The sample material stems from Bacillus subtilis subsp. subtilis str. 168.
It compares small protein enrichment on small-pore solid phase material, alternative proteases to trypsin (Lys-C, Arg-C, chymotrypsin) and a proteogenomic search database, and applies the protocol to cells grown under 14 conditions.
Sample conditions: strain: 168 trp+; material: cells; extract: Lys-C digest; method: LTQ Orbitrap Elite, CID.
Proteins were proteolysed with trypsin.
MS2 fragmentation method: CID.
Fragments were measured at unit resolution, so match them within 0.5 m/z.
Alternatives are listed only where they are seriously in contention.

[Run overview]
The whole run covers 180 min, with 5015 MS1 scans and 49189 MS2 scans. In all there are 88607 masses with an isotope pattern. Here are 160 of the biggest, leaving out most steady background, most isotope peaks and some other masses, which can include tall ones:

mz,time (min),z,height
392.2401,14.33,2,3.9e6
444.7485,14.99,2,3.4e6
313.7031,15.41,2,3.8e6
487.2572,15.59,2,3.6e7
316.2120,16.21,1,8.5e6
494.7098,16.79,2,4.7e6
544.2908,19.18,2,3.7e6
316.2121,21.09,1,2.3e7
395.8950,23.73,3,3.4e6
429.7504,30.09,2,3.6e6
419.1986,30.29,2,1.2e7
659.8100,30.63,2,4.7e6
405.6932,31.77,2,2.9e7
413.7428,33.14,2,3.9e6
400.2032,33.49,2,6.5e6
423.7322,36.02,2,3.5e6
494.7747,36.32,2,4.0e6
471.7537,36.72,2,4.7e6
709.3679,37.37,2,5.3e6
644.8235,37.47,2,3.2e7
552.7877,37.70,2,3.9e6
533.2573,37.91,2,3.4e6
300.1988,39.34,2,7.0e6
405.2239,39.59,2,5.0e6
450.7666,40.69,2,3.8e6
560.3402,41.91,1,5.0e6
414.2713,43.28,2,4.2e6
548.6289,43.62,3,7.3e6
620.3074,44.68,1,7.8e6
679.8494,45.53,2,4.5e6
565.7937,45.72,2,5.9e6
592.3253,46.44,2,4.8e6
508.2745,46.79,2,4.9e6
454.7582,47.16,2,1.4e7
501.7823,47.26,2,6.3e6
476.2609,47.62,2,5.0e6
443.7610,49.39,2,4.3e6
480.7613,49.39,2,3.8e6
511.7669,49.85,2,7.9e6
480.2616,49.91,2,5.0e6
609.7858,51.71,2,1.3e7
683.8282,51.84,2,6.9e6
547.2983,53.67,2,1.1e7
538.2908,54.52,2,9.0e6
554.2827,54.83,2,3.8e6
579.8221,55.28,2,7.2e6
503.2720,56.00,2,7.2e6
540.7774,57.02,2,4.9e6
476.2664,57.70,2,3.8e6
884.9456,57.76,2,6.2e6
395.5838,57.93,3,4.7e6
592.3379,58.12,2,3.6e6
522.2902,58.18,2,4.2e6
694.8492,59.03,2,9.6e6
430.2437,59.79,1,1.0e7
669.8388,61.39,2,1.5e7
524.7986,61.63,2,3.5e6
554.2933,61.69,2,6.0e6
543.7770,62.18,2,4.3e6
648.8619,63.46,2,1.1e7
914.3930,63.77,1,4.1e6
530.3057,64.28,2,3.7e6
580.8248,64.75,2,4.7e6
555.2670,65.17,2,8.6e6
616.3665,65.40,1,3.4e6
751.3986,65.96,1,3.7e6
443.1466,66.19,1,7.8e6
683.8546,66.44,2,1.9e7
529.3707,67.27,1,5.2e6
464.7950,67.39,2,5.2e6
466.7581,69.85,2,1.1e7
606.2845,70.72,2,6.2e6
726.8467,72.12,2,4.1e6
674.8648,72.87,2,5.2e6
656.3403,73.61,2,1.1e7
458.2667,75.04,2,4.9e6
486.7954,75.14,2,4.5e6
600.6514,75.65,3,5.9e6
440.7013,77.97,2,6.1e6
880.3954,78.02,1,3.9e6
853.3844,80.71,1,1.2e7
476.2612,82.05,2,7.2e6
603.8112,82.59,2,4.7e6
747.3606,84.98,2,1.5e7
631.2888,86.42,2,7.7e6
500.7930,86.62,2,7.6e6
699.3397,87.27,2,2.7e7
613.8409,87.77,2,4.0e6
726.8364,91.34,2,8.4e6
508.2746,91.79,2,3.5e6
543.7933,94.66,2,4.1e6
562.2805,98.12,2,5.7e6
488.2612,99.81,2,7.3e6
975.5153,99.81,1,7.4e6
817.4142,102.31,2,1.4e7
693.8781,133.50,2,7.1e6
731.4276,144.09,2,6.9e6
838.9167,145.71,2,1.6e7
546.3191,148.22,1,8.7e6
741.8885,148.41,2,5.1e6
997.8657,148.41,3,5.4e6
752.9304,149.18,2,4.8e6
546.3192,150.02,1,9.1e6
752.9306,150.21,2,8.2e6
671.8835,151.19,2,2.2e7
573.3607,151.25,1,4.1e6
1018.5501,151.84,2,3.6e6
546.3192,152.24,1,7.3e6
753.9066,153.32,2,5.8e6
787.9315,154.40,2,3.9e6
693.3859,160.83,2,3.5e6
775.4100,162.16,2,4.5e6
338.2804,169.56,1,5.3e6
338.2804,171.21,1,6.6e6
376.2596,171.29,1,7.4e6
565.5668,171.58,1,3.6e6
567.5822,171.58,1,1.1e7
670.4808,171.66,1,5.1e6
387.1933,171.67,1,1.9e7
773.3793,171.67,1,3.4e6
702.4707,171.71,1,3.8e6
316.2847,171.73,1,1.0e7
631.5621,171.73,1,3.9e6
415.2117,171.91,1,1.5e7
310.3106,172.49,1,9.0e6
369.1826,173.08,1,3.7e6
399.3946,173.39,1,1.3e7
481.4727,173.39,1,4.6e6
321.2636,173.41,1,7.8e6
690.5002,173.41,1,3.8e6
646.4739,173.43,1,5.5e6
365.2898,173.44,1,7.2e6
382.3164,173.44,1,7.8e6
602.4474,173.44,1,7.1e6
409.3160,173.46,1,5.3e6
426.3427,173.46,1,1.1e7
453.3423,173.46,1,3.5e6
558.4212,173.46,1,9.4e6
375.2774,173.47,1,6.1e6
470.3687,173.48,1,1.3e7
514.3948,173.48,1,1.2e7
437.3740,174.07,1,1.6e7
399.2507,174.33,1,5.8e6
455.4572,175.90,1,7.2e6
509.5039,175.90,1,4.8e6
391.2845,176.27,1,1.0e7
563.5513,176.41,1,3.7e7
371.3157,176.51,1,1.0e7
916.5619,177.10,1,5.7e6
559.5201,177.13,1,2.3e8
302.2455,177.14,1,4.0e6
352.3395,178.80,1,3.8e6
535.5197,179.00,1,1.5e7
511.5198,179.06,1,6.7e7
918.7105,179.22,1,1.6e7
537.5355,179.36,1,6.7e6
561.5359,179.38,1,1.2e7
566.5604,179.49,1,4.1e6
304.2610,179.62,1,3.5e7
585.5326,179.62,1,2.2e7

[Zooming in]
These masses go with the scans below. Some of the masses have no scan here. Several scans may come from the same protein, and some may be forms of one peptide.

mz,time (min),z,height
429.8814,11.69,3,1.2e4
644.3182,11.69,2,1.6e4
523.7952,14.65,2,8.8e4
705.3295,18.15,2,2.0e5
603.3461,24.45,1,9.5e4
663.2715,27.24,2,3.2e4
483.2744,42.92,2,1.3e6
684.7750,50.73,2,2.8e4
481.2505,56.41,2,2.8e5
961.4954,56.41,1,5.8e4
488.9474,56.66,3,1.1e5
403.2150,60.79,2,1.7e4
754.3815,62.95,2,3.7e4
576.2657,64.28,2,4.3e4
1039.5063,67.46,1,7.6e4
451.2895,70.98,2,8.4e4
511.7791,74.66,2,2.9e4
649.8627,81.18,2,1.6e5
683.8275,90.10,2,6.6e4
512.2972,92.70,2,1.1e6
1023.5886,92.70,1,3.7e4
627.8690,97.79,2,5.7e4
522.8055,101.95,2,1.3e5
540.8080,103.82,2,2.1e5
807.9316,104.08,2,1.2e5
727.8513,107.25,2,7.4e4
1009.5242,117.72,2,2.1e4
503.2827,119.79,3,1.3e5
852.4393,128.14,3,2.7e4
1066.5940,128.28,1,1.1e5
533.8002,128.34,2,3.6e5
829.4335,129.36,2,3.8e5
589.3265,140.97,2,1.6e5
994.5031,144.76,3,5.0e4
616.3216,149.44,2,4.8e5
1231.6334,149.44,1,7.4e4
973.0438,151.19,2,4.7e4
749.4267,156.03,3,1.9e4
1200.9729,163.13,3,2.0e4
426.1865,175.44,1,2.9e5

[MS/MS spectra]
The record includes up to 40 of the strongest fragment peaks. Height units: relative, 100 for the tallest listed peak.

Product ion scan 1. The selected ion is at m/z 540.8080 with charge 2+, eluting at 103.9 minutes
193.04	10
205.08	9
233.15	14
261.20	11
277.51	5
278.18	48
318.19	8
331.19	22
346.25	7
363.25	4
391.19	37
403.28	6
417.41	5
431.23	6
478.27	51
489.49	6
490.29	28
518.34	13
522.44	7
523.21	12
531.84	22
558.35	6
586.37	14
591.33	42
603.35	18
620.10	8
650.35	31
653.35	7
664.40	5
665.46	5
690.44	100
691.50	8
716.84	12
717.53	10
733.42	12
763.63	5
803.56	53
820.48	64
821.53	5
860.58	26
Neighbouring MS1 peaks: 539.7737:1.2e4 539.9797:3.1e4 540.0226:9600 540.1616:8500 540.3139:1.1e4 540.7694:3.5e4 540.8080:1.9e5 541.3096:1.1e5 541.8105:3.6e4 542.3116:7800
Match: (cam)-YGIVLFPSK
Conf.: likely, 70%
Protein: Putative phosphoesterase YjcG (yjcG, O31629), if the peptide is right
Peak assignments:
y3	331.19
y4	478.27
y5	591.33
y6	690.44
y7	803.56
y8	860.58
y8^2	431.23
b2	278.18
b3	391.19
b4	490.29
b5	603.35
a1	193.04
a3	363.25
p-H2O^2	531.84
y6 iso1	691.50

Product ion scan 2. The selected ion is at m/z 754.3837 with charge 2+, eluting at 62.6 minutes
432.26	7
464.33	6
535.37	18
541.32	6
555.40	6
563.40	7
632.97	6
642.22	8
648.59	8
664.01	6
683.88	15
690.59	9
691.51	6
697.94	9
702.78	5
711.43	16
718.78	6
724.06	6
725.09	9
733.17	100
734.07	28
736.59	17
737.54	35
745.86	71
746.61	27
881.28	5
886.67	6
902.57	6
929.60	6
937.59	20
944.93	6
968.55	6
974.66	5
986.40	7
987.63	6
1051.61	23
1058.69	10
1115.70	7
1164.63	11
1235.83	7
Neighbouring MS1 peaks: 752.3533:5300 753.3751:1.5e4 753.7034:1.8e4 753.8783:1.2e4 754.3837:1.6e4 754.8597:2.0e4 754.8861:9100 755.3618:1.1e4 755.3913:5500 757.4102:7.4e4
Match: YTQEGPVGLMGGK(carb)K
Conf.: unlikely, 30%
Alternatives: YTQEGPVGLMGGKK(carb) (unlikely, 5%)
The fragments leave the site open.
Protein: FMN-dependent NADH:quinone oxidoreductase 1 (azoR1, O35022), if the peptide is right
Peak assignments (top candidate):
y4	432.26
y5	563.40
y7	733.17
y9	929.60
y10	986.40
y10-H2O	968.55
b10-H2O	1058.69
p-H2O^2	745.86
y7 iso1	734.07

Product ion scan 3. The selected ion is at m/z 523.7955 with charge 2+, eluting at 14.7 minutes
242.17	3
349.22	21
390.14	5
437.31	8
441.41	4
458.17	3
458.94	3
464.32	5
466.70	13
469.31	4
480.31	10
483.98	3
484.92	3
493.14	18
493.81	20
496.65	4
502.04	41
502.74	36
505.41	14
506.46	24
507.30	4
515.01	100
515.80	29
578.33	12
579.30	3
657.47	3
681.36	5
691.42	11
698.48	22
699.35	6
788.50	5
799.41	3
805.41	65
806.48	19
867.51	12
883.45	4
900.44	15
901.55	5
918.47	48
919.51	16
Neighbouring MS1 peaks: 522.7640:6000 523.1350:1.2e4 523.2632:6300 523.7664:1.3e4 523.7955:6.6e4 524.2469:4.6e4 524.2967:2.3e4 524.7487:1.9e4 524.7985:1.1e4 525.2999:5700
Match: KININDTTK
Conf.: confident, 99%
Protein: Succinate dehydrogenase flavoprotein subunit (sdhA, P08065)
Peak assignments:
y3	349.22
y4	464.32
y5	578.33
y6	691.42
y7	805.41
y8	918.47
b2	242.17
b4	469.31
b6	698.48
b7	799.41
b8	900.44
y7-NH3	788.50
b6-NH3	681.36
b8-NH3	883.45
a4	441.41
p-H2O^2	515.01
y5 iso1	579.30
b6 iso1	699.35
y7 iso1	806.48
y8 iso1	919.51

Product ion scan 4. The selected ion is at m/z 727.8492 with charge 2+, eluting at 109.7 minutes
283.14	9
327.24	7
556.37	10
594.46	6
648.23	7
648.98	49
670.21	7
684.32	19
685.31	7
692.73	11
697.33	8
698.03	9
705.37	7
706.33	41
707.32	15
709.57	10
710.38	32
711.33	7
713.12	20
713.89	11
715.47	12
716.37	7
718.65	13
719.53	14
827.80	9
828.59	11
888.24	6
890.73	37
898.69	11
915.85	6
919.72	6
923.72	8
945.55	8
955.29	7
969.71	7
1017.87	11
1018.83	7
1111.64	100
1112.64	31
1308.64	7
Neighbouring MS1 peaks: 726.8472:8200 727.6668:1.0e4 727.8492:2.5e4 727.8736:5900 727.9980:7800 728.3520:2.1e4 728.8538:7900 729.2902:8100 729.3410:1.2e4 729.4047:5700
Match: unassigned

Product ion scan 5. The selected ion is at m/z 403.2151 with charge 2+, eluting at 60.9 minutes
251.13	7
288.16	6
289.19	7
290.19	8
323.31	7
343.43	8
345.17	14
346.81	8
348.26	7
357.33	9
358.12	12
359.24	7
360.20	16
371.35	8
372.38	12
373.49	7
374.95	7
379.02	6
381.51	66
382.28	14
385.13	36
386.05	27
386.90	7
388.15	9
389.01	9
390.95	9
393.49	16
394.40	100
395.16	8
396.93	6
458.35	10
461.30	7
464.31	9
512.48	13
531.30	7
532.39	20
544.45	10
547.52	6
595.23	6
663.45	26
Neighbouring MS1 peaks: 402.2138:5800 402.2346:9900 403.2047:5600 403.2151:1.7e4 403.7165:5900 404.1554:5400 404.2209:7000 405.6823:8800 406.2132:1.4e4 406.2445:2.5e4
Match: (carb)-VMAISNK
Conf.: probable, 90%
Protein: SPbeta prophage-derived uncharacterized lipoprotein YonS (yonS, O31942)
Peak assignments:
y3	348.26
y4	461.30
y5	532.39
y6	663.45
b3	345.17
b4	458.35
p-H2O^2	394.40

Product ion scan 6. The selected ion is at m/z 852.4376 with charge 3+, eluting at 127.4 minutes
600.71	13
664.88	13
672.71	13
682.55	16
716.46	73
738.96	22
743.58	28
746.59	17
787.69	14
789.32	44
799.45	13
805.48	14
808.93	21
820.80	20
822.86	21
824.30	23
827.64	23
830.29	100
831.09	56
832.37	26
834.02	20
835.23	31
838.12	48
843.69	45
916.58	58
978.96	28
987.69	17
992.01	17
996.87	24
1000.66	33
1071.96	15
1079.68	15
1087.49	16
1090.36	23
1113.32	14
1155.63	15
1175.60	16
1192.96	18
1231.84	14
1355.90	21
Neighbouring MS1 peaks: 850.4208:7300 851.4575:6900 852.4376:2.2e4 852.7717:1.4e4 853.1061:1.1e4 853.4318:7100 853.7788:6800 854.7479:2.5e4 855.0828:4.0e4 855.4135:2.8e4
Match: YSSFAPVNNVIYIK(carb)AEPTEELK
Conf.: possible, 40%
Protein: Putative phosphoesterase YjcG (yjcG, O31629), if the peptide is right
Peak assignments:
y6	716.46
y8	916.58
y9	1087.49
y11^2	682.55
y12^2	738.96
y17^2	1000.66
b10	1079.68
b12	1355.90
b14^2	820.80
y7-H2O	827.64

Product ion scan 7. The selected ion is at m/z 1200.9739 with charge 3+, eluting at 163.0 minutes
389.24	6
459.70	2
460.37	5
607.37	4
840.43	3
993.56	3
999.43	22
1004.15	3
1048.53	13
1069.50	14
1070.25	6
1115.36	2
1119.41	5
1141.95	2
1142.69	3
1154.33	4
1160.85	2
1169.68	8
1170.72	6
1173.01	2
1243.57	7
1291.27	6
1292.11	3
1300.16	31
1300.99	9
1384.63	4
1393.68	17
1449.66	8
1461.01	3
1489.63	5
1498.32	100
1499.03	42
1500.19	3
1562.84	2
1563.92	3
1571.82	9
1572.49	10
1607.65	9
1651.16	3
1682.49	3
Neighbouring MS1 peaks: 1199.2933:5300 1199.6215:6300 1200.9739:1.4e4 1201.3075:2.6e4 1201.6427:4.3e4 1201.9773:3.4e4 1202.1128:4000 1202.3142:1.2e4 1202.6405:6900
Match: (carb)-VVFAFPLWNFTVPAVLHTYVDYLSRAGVTFK
Conf.: unlikely, 35%
Protein: FMN-dependent NADH:quinone oxidoreductase 1 (azoR1, O35022), if the peptide is right
Peak assignments:
y19^2	1069.50
y23^2	1300.16
y25^2	1449.66
y27^2	1571.82
b3	389.24
b4	460.37
b5	607.37
b20^2	1173.01

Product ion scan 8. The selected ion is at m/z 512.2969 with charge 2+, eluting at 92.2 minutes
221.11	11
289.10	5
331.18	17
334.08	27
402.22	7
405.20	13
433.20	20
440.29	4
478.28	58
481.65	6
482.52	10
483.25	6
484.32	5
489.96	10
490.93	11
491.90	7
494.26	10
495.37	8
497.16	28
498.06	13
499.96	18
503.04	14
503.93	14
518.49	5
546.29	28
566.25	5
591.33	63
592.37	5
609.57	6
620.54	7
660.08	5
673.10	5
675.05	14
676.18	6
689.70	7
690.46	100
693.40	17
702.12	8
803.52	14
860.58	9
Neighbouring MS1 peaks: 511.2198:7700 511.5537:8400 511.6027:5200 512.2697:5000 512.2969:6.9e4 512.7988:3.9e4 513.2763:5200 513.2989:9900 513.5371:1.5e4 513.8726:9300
Match: YGIVLFPSK
Conf.: confident, 99%
Protein: Putative phosphoesterase YjcG (yjcG, O31629)
Peak assignments:
y3	331.18
y4	478.28
y5	591.33
y6	690.46
y7	803.52
y7^2	402.22
y8	860.58
b2	221.11
b3	334.08
b4	433.20
b5	546.29
b6	693.40
a4	405.20
y5 iso1	592.37

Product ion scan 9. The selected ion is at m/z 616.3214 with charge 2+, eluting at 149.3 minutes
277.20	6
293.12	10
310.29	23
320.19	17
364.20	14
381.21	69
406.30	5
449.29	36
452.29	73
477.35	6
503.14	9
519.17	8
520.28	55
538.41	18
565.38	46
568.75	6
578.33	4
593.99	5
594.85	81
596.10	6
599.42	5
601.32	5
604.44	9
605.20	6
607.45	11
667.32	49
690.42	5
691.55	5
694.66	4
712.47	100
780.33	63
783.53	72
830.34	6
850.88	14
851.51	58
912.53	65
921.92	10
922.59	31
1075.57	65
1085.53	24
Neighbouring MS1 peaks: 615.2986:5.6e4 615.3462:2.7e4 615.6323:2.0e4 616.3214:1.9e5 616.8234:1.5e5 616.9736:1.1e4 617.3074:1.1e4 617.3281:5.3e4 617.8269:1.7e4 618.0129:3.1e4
Match: (carb)-LYEAFLAAYK
Conf.: probable, 90%
Protein: FMN-dependent NADH:quinone oxidoreductase 1 (azoR1, O35022)
Peak assignments:
y2	310.29
y3	381.21
y4	452.29
y5	565.38
y6	712.47
y7	783.53
y8	912.53
y9	1075.57
y9^2	538.41
b2	320.19
b3	449.29
b4	520.28
b5	667.32
b6	780.33
b7	851.51
b8	922.59
b9	1085.53
y2-NH3	293.12
y3-NH3	364.20
p-H2O^2	607.45

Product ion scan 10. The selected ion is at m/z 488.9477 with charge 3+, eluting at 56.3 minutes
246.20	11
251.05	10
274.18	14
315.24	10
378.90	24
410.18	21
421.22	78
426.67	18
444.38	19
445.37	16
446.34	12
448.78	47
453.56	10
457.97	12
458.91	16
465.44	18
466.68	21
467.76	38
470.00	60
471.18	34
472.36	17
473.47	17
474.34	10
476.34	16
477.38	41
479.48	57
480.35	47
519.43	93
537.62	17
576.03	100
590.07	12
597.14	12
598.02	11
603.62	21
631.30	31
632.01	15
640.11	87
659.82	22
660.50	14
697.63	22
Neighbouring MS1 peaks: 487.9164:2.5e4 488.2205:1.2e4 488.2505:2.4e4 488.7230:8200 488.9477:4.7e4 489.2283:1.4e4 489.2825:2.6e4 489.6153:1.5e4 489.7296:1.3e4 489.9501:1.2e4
Match: ADQLVSHLRNIAK
Conf.: confident, 99%
Protein: Putative phosphoesterase YjcG (yjcG, O31629)
Peak assignments:
y8^2	470.00
y9^2	519.43
y10^2	576.03
y11^2	640.11
y12^2	697.63
b3	315.24
b12^2	659.82
b4-H2O	410.18

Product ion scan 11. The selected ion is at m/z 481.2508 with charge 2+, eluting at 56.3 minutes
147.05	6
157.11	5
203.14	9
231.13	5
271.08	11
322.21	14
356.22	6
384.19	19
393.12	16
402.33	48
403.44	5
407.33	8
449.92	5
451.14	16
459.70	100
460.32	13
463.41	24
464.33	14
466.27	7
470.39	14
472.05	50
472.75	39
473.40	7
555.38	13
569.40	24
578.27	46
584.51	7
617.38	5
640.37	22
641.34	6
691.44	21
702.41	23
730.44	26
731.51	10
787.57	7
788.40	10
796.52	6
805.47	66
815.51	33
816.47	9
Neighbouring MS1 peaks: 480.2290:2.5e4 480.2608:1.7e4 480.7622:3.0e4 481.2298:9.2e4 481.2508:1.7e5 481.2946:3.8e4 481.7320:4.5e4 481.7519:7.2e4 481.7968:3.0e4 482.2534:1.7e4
Against scan 3, this peptide measures about 85.09 Da lighter. Shared peaks include scan 3's y5, y6 and y7. Shifted by that mass: that scan's b2 to 157.11 (b1 here), b4 to 384.19 (b3 here), b8 to 815.51 (b7 here).
Match: (carb)-ININDTTK
Conf.: probable, 90%
Protein: Succinate dehydrogenase flavoprotein subunit (sdhA, P08065)
Peak assignments:
y1	147.05
y5	578.27
y6	691.44
y7	805.47
b1	157.11
b2	271.08
b3	384.19
b7	815.51
y2-NH3	231.13
y7-NH3	788.40
a3	356.22
p-H2O^2	472.05
b7 iso1	816.47

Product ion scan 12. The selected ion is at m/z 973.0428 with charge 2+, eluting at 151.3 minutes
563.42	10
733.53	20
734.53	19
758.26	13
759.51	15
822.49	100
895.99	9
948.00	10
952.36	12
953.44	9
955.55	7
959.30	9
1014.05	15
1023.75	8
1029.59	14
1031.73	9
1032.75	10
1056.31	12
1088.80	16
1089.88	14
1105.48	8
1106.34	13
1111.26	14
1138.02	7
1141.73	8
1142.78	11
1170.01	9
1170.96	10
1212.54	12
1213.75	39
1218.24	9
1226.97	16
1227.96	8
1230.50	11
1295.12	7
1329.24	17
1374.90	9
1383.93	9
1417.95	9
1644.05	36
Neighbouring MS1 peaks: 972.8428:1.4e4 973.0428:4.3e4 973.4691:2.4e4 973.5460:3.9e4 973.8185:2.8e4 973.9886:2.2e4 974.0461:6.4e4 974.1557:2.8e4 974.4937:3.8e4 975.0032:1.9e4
Match: (carb)-SQSSIIVVGGGLAGLMATIK
Conf.: possible, 40%
Protein: Succinate dehydrogenase flavoprotein subunit (sdhA, P08065), if the peptide is right
Peak assignments:
y5	563.42
y7	733.53
y11	1031.73
y12	1088.80
b7	758.26
b12	1141.73
b13	1212.54

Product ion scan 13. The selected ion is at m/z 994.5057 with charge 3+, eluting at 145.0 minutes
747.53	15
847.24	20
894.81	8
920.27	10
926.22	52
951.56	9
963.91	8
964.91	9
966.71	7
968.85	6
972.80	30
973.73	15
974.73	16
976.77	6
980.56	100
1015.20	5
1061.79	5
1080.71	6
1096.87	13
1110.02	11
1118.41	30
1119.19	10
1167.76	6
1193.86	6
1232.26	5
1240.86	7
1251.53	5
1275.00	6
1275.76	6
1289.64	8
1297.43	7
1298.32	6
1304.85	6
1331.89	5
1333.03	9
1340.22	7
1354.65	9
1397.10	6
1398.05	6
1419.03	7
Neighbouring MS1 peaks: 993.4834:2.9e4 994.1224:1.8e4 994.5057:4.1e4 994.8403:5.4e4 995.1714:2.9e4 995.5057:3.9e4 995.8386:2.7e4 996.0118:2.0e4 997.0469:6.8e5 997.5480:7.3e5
Match: (carb)-YPAYGNLVPRDIATREIFDVC(cam)VNQK
Conf.: unlikely, 25%
Protein: Succinate dehydrogenase flavoprotein subunit (sdhA, P08065), if the peptide is right
Peak assignments:
y6	747.53
y10	1251.53
y14^2	847.24
y18^2	1080.71
y24^3	926.22
b11	1289.64
b19^2	1118.41
b20^2	1167.76
b22^2	1297.43
b23^2	1354.65

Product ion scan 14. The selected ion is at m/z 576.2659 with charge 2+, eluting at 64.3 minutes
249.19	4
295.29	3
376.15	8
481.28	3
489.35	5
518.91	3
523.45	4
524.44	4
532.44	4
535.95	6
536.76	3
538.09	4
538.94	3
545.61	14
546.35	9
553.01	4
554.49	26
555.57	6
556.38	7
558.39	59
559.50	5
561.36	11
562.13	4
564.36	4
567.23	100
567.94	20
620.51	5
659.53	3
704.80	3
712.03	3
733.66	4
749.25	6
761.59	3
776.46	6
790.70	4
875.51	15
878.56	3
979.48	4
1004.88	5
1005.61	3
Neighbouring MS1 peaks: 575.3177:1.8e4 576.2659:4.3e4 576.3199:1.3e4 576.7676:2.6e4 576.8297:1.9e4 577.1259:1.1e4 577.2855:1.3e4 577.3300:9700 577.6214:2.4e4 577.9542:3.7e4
Match: (carb)-ETEEMISAAK
Conf.: probable, 85%
Protein: scyllo-inositol 2-dehydrogenase (NADP(+)) IolU (iolU, O05265)
Peak assignments:
y4	376.15
y5	489.35
y6	620.51
y8	878.56
y9	979.48
b6	776.46
b9	1005.61
p-H2O^2	567.23

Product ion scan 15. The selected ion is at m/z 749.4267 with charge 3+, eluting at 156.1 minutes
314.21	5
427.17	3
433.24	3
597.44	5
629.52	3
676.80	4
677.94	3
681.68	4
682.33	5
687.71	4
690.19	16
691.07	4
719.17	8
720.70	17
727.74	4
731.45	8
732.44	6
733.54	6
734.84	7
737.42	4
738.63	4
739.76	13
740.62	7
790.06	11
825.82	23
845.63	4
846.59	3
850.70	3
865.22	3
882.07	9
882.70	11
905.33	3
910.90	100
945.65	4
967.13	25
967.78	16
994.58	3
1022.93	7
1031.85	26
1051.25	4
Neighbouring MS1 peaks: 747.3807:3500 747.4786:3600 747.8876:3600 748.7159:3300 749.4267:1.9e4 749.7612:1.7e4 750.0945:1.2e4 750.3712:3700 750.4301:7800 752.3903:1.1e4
Match: SPEIGLATVYRTLELLTELK
Conf.: probable, 90%
Protein: Ferric uptake regulation protein (fur, P54574)
Peak assignments:
y7	845.63
y11^2	690.19
y12^2	739.76
y13^2	790.06
y14^2	825.82
y15^2	882.07
y16^2	910.90
y17^2	967.13
y18^2	1031.85
y19^3	720.70
b3	314.21
b4	427.17
b6	597.44

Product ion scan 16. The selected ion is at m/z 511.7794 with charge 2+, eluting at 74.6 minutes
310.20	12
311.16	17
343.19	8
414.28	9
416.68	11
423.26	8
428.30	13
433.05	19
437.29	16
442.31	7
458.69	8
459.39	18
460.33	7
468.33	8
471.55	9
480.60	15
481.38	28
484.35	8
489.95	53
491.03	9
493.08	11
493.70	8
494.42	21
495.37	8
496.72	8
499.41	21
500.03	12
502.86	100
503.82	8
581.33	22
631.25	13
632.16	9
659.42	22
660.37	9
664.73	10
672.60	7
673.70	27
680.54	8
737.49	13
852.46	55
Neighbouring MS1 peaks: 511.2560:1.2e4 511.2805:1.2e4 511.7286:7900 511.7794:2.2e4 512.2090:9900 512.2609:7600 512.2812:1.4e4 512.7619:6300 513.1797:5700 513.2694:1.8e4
Match: AVDGVSFSLK
Conf.: confident, 99%
Protein: Oligopeptide transport ATP-binding protein AppF (appF, P42065)
Peak assignments:
y4	494.42
y5	581.33
y6	680.54
y7	737.49
y8	852.46
b4	343.19
b5	442.31
p-H2O^2	502.86
y4 iso1	495.37

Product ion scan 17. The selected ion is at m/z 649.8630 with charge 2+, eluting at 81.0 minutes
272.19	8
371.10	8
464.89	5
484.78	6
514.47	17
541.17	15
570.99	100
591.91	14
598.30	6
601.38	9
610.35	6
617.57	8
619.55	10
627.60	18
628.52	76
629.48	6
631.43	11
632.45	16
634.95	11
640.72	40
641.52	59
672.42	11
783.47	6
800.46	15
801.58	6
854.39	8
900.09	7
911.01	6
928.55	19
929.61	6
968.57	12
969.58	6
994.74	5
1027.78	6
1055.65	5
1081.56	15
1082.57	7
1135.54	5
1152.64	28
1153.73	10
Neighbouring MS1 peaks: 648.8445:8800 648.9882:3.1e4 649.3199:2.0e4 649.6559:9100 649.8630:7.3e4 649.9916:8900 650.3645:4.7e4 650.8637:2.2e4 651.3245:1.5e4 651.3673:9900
Match: (carb)-DIVQQARNLAK
Conf.: probable, 85%
Protein: Uncharacterized protein YmcA (ymcA, O31779)
Peak assignments:
y5	601.38
y6	672.42
y7	800.46
y8	928.55
y8^2	464.89
y9^2	514.47
y10^2	570.99
b2	272.19
b3	371.10
b7	854.39
b8	968.57
b8^2	484.78
b9	1081.56
b10	1152.64
y7-NH3	783.47
b5-NH3	610.35
b10-NH3	1135.54
p-H2O^2	640.72
y7 iso1	801.58
y8 iso1	929.61
b8 iso1	969.58
b9 iso1	1082.57
b10 iso1	1153.73

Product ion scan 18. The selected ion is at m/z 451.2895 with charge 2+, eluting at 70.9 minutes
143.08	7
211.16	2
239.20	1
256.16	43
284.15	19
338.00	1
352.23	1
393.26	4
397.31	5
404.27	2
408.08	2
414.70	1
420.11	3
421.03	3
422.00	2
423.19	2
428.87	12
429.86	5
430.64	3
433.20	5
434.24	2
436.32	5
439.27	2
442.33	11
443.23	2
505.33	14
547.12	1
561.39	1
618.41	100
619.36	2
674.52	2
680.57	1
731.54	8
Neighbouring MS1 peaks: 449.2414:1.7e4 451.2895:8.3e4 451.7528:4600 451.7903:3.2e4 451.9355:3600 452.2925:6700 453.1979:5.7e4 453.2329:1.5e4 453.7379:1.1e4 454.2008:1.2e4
Match: LIGLTKEK
Conf.: likely, 80%
Alternatives: LGILTKEK (unlikely, 5%)
These differ by one swap of neighbours.
Protein: SsrA-binding protein (smpB, O32230), if the peptide is right
Peak assignments (top candidate):
y3	404.27
y4	505.33
y5	618.41
b3	284.15
b4	397.31
a3	256.16
p-H2O^2	442.33
y5 iso1	619.36

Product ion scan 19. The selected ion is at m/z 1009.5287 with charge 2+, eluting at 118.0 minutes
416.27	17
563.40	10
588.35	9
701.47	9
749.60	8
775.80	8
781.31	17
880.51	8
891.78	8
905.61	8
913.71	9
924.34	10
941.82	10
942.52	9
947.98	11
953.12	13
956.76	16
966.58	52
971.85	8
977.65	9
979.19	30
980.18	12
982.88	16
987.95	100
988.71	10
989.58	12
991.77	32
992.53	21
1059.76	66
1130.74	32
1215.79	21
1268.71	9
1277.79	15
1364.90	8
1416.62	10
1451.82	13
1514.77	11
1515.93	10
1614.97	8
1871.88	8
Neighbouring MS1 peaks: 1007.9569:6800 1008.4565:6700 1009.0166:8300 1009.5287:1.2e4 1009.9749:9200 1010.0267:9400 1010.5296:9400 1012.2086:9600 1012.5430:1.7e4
Match: (carb)-MTKYSSFAPVNNVIYIK
Conf.: likely, 75%
Alternatives: MTK(carb)YSSFAPVNNVIYIK (unlikely, 5%)
The fragments leave the site open.
Protein: Putative phosphoesterase YjcG (yjcG, O31629), if the peptide is right
Peak assignments (top candidate):
y6	749.60
y9	1059.76
y10	1130.74
y11	1277.79
y12	1364.90
y13	1451.82
y14	1614.97
b16	1871.88
y16-H2O^2	913.71
b8-NH3	942.52

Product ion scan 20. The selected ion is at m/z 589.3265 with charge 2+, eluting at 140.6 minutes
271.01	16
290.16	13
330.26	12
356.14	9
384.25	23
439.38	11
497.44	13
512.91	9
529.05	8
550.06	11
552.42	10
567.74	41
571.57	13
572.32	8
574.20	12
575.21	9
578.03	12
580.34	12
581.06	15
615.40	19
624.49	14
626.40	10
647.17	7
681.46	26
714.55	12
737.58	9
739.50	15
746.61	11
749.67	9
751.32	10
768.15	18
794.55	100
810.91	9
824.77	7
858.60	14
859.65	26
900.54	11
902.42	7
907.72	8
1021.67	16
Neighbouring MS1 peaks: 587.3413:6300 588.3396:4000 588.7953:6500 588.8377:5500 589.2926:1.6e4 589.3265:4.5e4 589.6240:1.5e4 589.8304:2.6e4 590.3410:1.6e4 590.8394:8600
Match: (carb)-LGGIIEIYEK
Conf.: probable, 90%
Protein: Succinate dehydrogenase flavoprotein subunit (sdhA, P08065)
Peak assignments:
y3	439.38
y4	552.42
y5	681.46
y6	794.55
y7	907.72
y9	1021.67
b4	384.25
b5	497.44
b6	626.40
b7	739.50
b8	902.42
p-H2O^2	580.34

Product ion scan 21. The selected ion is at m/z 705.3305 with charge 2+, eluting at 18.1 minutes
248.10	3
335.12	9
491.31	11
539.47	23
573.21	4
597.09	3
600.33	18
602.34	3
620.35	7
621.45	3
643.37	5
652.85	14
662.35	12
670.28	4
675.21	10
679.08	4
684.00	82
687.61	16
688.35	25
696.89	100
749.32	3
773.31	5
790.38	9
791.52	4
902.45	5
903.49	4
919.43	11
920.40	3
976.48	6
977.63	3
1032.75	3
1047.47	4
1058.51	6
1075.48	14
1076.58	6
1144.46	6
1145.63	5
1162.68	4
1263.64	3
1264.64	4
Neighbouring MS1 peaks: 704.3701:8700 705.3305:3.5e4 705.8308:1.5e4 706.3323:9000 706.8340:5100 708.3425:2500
Match: (carb)-SSDRTAEEGVSTK
Conf.: probable, 90%
Protein: FMN-dependent NADH:quinone oxidoreductase 1 (azoR1, O35022)
Peak assignments:
y2	248.10
y3	335.12
y5	491.31
y6	620.35
y7	749.32
y10^2	539.47
b7	790.38
b8	919.43
b9	976.48
b10	1075.48
b11	1162.68
b12	1263.64
y6-H2O	602.34
b5-NH3	573.21
b6-H2O	643.37
b7-NH3	773.31
b8-NH3	902.45
b10-NH3	1058.51
b11-H2O	1144.46
a10	1047.47
y6 iso1	621.45
b7 iso1	791.52
b8 iso1	920.40
b9 iso1	977.63
b10 iso1	1076.58

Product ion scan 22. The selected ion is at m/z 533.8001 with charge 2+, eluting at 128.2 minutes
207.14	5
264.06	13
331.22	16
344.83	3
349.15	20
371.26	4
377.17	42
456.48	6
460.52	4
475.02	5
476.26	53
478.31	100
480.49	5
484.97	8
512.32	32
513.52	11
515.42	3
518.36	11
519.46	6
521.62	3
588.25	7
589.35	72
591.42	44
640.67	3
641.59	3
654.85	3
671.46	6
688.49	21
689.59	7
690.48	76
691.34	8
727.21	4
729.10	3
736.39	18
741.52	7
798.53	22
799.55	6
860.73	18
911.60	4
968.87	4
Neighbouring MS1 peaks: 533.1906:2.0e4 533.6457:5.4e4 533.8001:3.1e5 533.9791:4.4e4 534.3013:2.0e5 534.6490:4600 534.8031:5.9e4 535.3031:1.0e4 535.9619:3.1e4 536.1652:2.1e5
Compared with scan 8, this peptide measures about 43.01 Da heavier. Recurring here: that scan's y3, y4, y5, y6 and y8. Shifted by that mass: that scan's b2 to 264.06, b3 to 377.17, b4 to 476.26, b5 to 589.35, b6 to 736.39.
Match: (carb)-YGIVLFPSK
Conf.: probable, 90%
Protein: Putative phosphoesterase YjcG (yjcG, O31629)
Peak assignments:
y3	331.22
y4	478.31
y5	591.42
y6	690.48
y8	860.73
b1	207.14
b2	264.06
b3	377.17
b4	476.26
b5	589.35
b6	736.39
a3	349.15
y6 iso1	691.34

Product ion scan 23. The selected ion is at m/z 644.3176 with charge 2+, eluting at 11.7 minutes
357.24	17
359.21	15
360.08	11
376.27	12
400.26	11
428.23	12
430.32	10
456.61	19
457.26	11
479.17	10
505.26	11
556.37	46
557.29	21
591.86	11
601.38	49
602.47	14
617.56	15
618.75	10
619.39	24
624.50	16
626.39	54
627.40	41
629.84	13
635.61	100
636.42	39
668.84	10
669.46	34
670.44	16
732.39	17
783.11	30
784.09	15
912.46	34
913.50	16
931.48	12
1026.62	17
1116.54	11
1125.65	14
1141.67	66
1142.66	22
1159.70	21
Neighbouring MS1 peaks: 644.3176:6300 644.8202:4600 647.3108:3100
Match: RAEAQINENDK
Conf.: confident, 99%
Protein: Uncharacterized protein YmcA (ymcA, O31779)
Peak assignments:
y3	376.27
y4	505.26
y5	619.39
y6	732.39
y8	931.48
b3	357.24
b4	428.23
b5	556.37
b6	669.46
b8	912.46
b9	1026.62
b10	1141.67
y3-NH3	359.21
a4	400.26
p-H2O^2	635.61
b5 iso1	557.29
b6 iso1	670.44
b10 iso1	1142.66

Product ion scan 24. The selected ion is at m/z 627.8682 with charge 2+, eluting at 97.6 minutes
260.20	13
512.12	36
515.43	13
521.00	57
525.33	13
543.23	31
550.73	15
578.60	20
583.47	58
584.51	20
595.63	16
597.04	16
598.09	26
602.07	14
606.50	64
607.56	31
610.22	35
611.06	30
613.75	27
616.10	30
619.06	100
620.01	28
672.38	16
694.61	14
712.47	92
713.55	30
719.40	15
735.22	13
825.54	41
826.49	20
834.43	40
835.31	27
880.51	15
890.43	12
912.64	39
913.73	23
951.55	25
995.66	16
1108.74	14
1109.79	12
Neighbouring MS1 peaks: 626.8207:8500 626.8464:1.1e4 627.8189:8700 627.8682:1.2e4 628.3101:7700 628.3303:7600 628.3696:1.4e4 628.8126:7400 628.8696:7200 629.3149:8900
Match: VDQSLEPLLLK
Conf.: confident, 99%
Protein: Putative cysteine ligase BshC (bshC, P55342)
Peak assignments:
y2	260.20
y5	583.47
y6	712.47
y7	825.54
y8	912.64
y9^2	521.00
y10^2	578.60
b5	543.23
b6	672.38
b9	995.66
b10	1108.74
b5-H2O	525.33
p-H2O^2	619.06
y5 iso1	584.51
y6 iso1	713.55
y7 iso1	826.49
y8 iso1	913.73
b10 iso1	1109.79

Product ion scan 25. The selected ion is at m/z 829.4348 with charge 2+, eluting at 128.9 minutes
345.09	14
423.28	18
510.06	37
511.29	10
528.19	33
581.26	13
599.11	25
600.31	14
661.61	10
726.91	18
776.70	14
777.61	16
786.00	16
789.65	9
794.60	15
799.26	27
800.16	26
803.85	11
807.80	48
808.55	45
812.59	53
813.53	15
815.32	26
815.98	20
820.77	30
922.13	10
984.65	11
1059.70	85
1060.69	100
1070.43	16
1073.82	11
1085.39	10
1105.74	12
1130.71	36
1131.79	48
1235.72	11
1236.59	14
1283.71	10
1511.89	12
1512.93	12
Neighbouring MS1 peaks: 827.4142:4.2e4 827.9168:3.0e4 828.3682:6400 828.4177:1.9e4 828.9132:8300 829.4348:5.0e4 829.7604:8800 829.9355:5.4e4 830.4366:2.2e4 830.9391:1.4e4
Match: (carb)-YSSFAPVNNVIYIK
Conf.: unlikely, 30%
Protein: Putative phosphoesterase YjcG (yjcG, O31629), if the peptide is right
Peak assignments:
y3	423.28
y9	1059.70
y10	1130.71
b4	528.19
b11	1235.72
b13	1511.89
b5-H2O	581.26
p-H2O^2	820.77
b13 iso1	1512.93

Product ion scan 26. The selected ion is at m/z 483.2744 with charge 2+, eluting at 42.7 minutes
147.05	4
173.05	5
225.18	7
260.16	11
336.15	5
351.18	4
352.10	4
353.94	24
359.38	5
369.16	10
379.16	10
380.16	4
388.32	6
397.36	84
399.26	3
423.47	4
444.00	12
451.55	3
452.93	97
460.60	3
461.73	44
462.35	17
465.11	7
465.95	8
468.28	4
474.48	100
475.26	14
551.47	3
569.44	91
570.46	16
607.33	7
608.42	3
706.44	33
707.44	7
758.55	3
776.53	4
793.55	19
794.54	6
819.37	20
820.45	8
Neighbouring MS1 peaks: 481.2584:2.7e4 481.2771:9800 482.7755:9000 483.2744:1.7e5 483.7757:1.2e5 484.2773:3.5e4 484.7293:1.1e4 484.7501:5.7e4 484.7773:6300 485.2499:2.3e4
Match: (carb)-ESHPLVLK
Conf.: probable, 85%
Protein: Putative phosphoesterase YjcG (yjcG, O31629)
Peak assignments:
y1	147.05
y3	359.38
y5	569.44
y7	793.55
b1	173.05
b5	607.33
b7	819.37
y5-H2O	551.47
y7-NH3	776.53
y7-H2O^2	388.32
b3-H2O	379.16
a3	369.16
b2 or y2	260.16
y6^2 or b6^2	353.94
y7^2 or b3	397.36
y6 or b6	706.44
p-H2O^2	474.48
y5 iso1	570.46
b5 iso1	608.42
y7 iso1	794.54
b7 iso1	820.45

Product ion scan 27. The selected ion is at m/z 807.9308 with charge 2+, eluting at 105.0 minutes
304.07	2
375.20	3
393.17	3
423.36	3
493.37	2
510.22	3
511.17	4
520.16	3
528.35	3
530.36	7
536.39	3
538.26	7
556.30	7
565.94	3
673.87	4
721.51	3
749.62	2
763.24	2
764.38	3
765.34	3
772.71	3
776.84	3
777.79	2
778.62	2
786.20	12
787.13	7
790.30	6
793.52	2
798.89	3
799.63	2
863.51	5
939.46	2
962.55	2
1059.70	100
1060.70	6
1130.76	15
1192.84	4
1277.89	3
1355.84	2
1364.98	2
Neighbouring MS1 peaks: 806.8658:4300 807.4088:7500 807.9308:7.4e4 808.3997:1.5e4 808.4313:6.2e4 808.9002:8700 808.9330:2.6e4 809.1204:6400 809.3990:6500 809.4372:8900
Match: YSSFAPVNNVIYIK
Conf.: confident, 99%
Protein: Putative phosphoesterase YjcG (yjcG, O31629)
Peak assignments:
y3	423.36
y4	536.39
y6	749.62
y7	863.51
y9	1059.70
y9^2	530.36
y10	1130.76
y10^2	565.94
y11	1277.89
b5	556.30
b12	1355.84
b5-H2O	538.26
a5	528.35
p-H2O^2	798.89
y9 iso1	1060.70

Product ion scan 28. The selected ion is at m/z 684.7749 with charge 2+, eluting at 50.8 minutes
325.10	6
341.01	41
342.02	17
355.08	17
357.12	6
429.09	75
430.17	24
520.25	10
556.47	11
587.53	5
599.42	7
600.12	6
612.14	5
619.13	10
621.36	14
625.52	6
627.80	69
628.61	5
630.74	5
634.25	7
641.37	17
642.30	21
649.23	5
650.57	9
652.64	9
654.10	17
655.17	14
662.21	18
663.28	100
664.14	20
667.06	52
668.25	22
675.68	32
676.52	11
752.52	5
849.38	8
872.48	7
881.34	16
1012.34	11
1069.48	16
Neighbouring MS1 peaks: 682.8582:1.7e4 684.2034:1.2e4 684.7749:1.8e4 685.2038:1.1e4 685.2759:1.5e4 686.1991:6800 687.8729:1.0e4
Match: (carb)-AGQGMEMTEDEK
Conf.: possible, 60%
Protein: FMN-dependent NADH:quinone oxidoreductase 1 (azoR1, O35022), if the peptide is right
Peak assignments:
y4	520.25
y5	621.36
y7	881.34
y8	1012.34
y9	1069.48
y11^2	627.80
b4	357.12
b8	849.38
b6-NH3	600.12
p-H2O^2	675.68

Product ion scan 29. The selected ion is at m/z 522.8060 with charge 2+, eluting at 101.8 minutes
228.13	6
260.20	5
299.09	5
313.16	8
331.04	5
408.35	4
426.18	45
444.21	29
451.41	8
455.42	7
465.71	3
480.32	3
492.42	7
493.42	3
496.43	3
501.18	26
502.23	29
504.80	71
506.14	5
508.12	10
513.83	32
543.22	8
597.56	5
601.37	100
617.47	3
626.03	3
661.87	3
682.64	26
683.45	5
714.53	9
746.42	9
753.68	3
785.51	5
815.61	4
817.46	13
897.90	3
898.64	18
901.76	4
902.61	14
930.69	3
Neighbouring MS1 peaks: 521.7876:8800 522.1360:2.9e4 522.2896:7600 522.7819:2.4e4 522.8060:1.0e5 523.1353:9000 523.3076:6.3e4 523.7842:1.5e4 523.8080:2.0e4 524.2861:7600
Match: (carb)-VSTIVNQIK
Conf.: probable, 90%
Protein: Uncharacterized protein YmcA (ymcA, O31779)
Peak assignments:
y2	260.20
y4	502.23
y5	601.37
y6	714.53
y7	815.61
y7^2	408.35
y8	902.61
b3	331.04
b4	444.21
b5	543.22
b7	785.51
b8	898.64
b3-H2O	313.16
b4-H2O	426.18
p-H2O^2	513.83

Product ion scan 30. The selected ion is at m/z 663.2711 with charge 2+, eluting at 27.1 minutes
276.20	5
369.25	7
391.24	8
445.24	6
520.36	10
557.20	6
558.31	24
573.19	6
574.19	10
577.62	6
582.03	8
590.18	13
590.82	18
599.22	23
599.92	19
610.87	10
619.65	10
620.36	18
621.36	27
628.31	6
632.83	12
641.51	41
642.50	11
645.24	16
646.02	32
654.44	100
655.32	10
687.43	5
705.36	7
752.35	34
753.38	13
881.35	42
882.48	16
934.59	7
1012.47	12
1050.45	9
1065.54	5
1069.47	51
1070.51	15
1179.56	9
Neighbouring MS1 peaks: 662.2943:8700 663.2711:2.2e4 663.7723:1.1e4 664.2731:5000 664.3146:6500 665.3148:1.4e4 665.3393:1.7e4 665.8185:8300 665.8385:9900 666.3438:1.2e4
Match: AGQGMEMTEDEK
Conf.: confident, 99%
Protein: FMN-dependent NADH:quinone oxidoreductase 1 (azoR1, O35022)
Peak assignments:
y2	276.20
y3	391.24
y4	520.36
y5	621.36
y6	752.35
y7	881.35
y8	1012.47
y9	1069.47
y10^2	599.22
b5	445.24
b6	574.19
b7	705.36
b10	1050.45
b6-NH3	557.20
b7-H2O	687.43
b11 or y10-H2O	1179.56
p-H2O^2	654.44
y6 iso1	753.38
y7 iso1	882.48
y9 iso1	1070.51

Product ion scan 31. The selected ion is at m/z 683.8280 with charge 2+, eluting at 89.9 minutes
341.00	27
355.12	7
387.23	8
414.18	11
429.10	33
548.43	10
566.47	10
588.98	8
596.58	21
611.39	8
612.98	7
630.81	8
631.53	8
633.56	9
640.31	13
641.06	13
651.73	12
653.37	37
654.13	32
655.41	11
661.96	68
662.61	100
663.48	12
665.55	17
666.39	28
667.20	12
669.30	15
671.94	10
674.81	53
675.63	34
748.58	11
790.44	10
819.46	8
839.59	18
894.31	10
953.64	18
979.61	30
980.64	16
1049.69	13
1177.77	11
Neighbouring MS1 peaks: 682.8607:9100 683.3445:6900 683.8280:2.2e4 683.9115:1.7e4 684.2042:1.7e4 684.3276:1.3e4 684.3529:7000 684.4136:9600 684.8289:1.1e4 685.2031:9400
Match: (carb)-VGDVYEIDGGTAK
Conf.: unlikely, 35%
Protein: SPbeta prophage-derived uncharacterized lipoprotein YonS (yonS, O31942), if the peptide is right
Peak assignments:
y6	548.43
y8	790.44
y9	953.64
y12^2	612.98
b4	414.18
b7	819.46
p-H2O^2	674.81

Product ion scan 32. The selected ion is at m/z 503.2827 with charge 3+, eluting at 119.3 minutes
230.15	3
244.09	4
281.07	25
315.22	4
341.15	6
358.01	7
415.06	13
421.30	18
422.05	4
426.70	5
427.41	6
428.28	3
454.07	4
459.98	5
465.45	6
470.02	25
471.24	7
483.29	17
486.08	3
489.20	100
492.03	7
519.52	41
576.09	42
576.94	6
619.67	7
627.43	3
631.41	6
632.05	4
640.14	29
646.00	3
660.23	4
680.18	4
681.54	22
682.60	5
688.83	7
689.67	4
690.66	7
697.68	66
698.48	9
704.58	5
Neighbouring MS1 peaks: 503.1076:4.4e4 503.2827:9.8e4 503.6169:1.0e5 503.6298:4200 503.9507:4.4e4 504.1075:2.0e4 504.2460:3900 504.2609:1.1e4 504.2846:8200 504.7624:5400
Relative to scan 10, this peptide measures about 43.01 Da heavier. Shared peaks include that scan's y8^2, y9^2, y10^2, y11^2 and y12^2. Moved by the same mass, divided by the ion's charge: scan 10's b12^2 to 681.54.
Match: (carb)-ADQLVSHLRNIAK
Conf.: likely, 80%
Protein: Putative phosphoesterase YjcG (yjcG, O31629), if the peptide is right
Peak assignments:
y8^2	470.02
y9^2	519.52
y10^2	576.09
y11^2	640.14
y12^2	697.68
b2	230.15
b11^2	646.00
b12^2	681.54

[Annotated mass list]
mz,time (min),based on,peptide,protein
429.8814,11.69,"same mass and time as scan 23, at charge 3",RAEAQINENDK,ymcA
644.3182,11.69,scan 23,RAEAQINENDK,ymcA
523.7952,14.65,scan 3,KININDTTK,sdhA
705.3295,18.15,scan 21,(carb)-SSDRTAEEGVSTK,azoR1
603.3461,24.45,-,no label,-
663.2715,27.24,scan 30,AGQGMEMTEDEK,azoR1
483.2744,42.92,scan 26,(carb)-ESHPLVLK,yjcG
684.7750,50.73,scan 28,(carb)-AGQGMEMTEDEK (uncertain),"azoR1, if the peptide is right"
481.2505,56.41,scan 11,(carb)-ININDTTK,sdhA
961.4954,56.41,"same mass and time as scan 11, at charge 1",(carb)-ININDTTK,sdhA
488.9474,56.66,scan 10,ADQLVSHLRNIAK,yjcG
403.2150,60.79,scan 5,(carb)-VMAISNK,yonS
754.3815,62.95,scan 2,YTQEGPVGLMGGK(carb)K (only a guess),"azoR1, if the peptide is right"
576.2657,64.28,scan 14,(carb)-ETEEMISAAK,iolU
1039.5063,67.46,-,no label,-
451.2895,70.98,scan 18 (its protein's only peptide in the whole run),LIGLTKEK (uncertain),"smpB, if the peptide is right (rests on one peptide)"
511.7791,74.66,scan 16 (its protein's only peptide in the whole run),AVDGVSFSLK,appF (rests on one peptide)
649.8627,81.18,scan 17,(carb)-DIVQQARNLAK,ymcA
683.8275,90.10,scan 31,(carb)-VGDVYEIDGGTAK (only a guess),"yonS, if the peptide is right"
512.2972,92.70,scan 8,YGIVLFPSK,yjcG
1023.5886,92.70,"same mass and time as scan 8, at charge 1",YGIVLFPSK,yjcG
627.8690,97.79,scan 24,VDQSLEPLLLK,bshC
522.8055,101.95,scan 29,(carb)-VSTIVNQIK,ymcA
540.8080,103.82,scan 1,(cam)-YGIVLFPSK (uncertain),"yjcG, if the peptide is right"
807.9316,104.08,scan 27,YSSFAPVNNVIYIK,yjcG
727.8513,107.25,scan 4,no label,-
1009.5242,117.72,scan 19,(carb)-MTKYSSFAPVNNVIYIK (uncertain),"yjcG, if the peptide is right"
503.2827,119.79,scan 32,(carb)-ADQLVSHLRNIAK (uncertain),"yjcG, if the peptide is right"
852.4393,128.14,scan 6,YSSFAPVNNVIYIK(carb)AEPTEELK (only a guess),"yjcG, if the peptide is right"
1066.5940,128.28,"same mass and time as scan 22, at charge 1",(carb)-YGIVLFPSK,yjcG
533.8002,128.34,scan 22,(carb)-YGIVLFPSK,yjcG
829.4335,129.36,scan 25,(carb)-YSSFAPVNNVIYIK (only a guess),"yjcG, if the peptide is right"
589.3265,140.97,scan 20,(carb)-LGGIIEIYEK,sdhA
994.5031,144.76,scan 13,(carb)-YPAYGNLVPRDIATREIFDVC(cam)VNQK (only a guess),"sdhA, if the peptide is right"
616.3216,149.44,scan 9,(carb)-LYEAFLAAYK,azoR1
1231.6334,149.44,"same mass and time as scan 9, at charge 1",(carb)-LYEAFLAAYK,azoR1
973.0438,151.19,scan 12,(carb)-SQSSIIVVGGGLAGLMATIK (only a guess),"sdhA, if the peptide is right"
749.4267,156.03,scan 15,SPEIGLATVYRTLELLTELK,fur
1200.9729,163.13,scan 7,(carb)-VVFAFPLWNFTVPAVLHTYVDYLSRAGVTFK (only a guess),"azoR1, if the peptide is right"
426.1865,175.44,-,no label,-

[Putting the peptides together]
- Scans 3, 11 and 20: 3 peptides of Succinate dehydrogenase flavoprotein subunit (sdhA, P08065). These scans cover residues 325-334 and 488-496 of its 586 residues. Scans 12 and 13 may belong here too.
- Scans 8, 10, 22, 26 and 27: 4 peptides of Putative phosphoesterase YjcG (yjcG, O31629). These scans cover residues 3-11, 48-68 and 72-85 of its 171 residues. Scans 1, 6, 19, 25 and 32 may belong here too.
- Scans 9, 21 and 30: 3 peptides of FMN-dependent NADH:quinone oxidoreductase 1 (azoR1, O35022). These scans cover residues 9-31 and 63-74 of its 208 residues. Scans 2, 7 and 28 may belong here too.
- Scans 17, 23 and 29: 3 peptides of Uncharacterized protein YmcA (ymcA, O31779). These scans cover residues 8-18 and 31-50 of its 143 residues.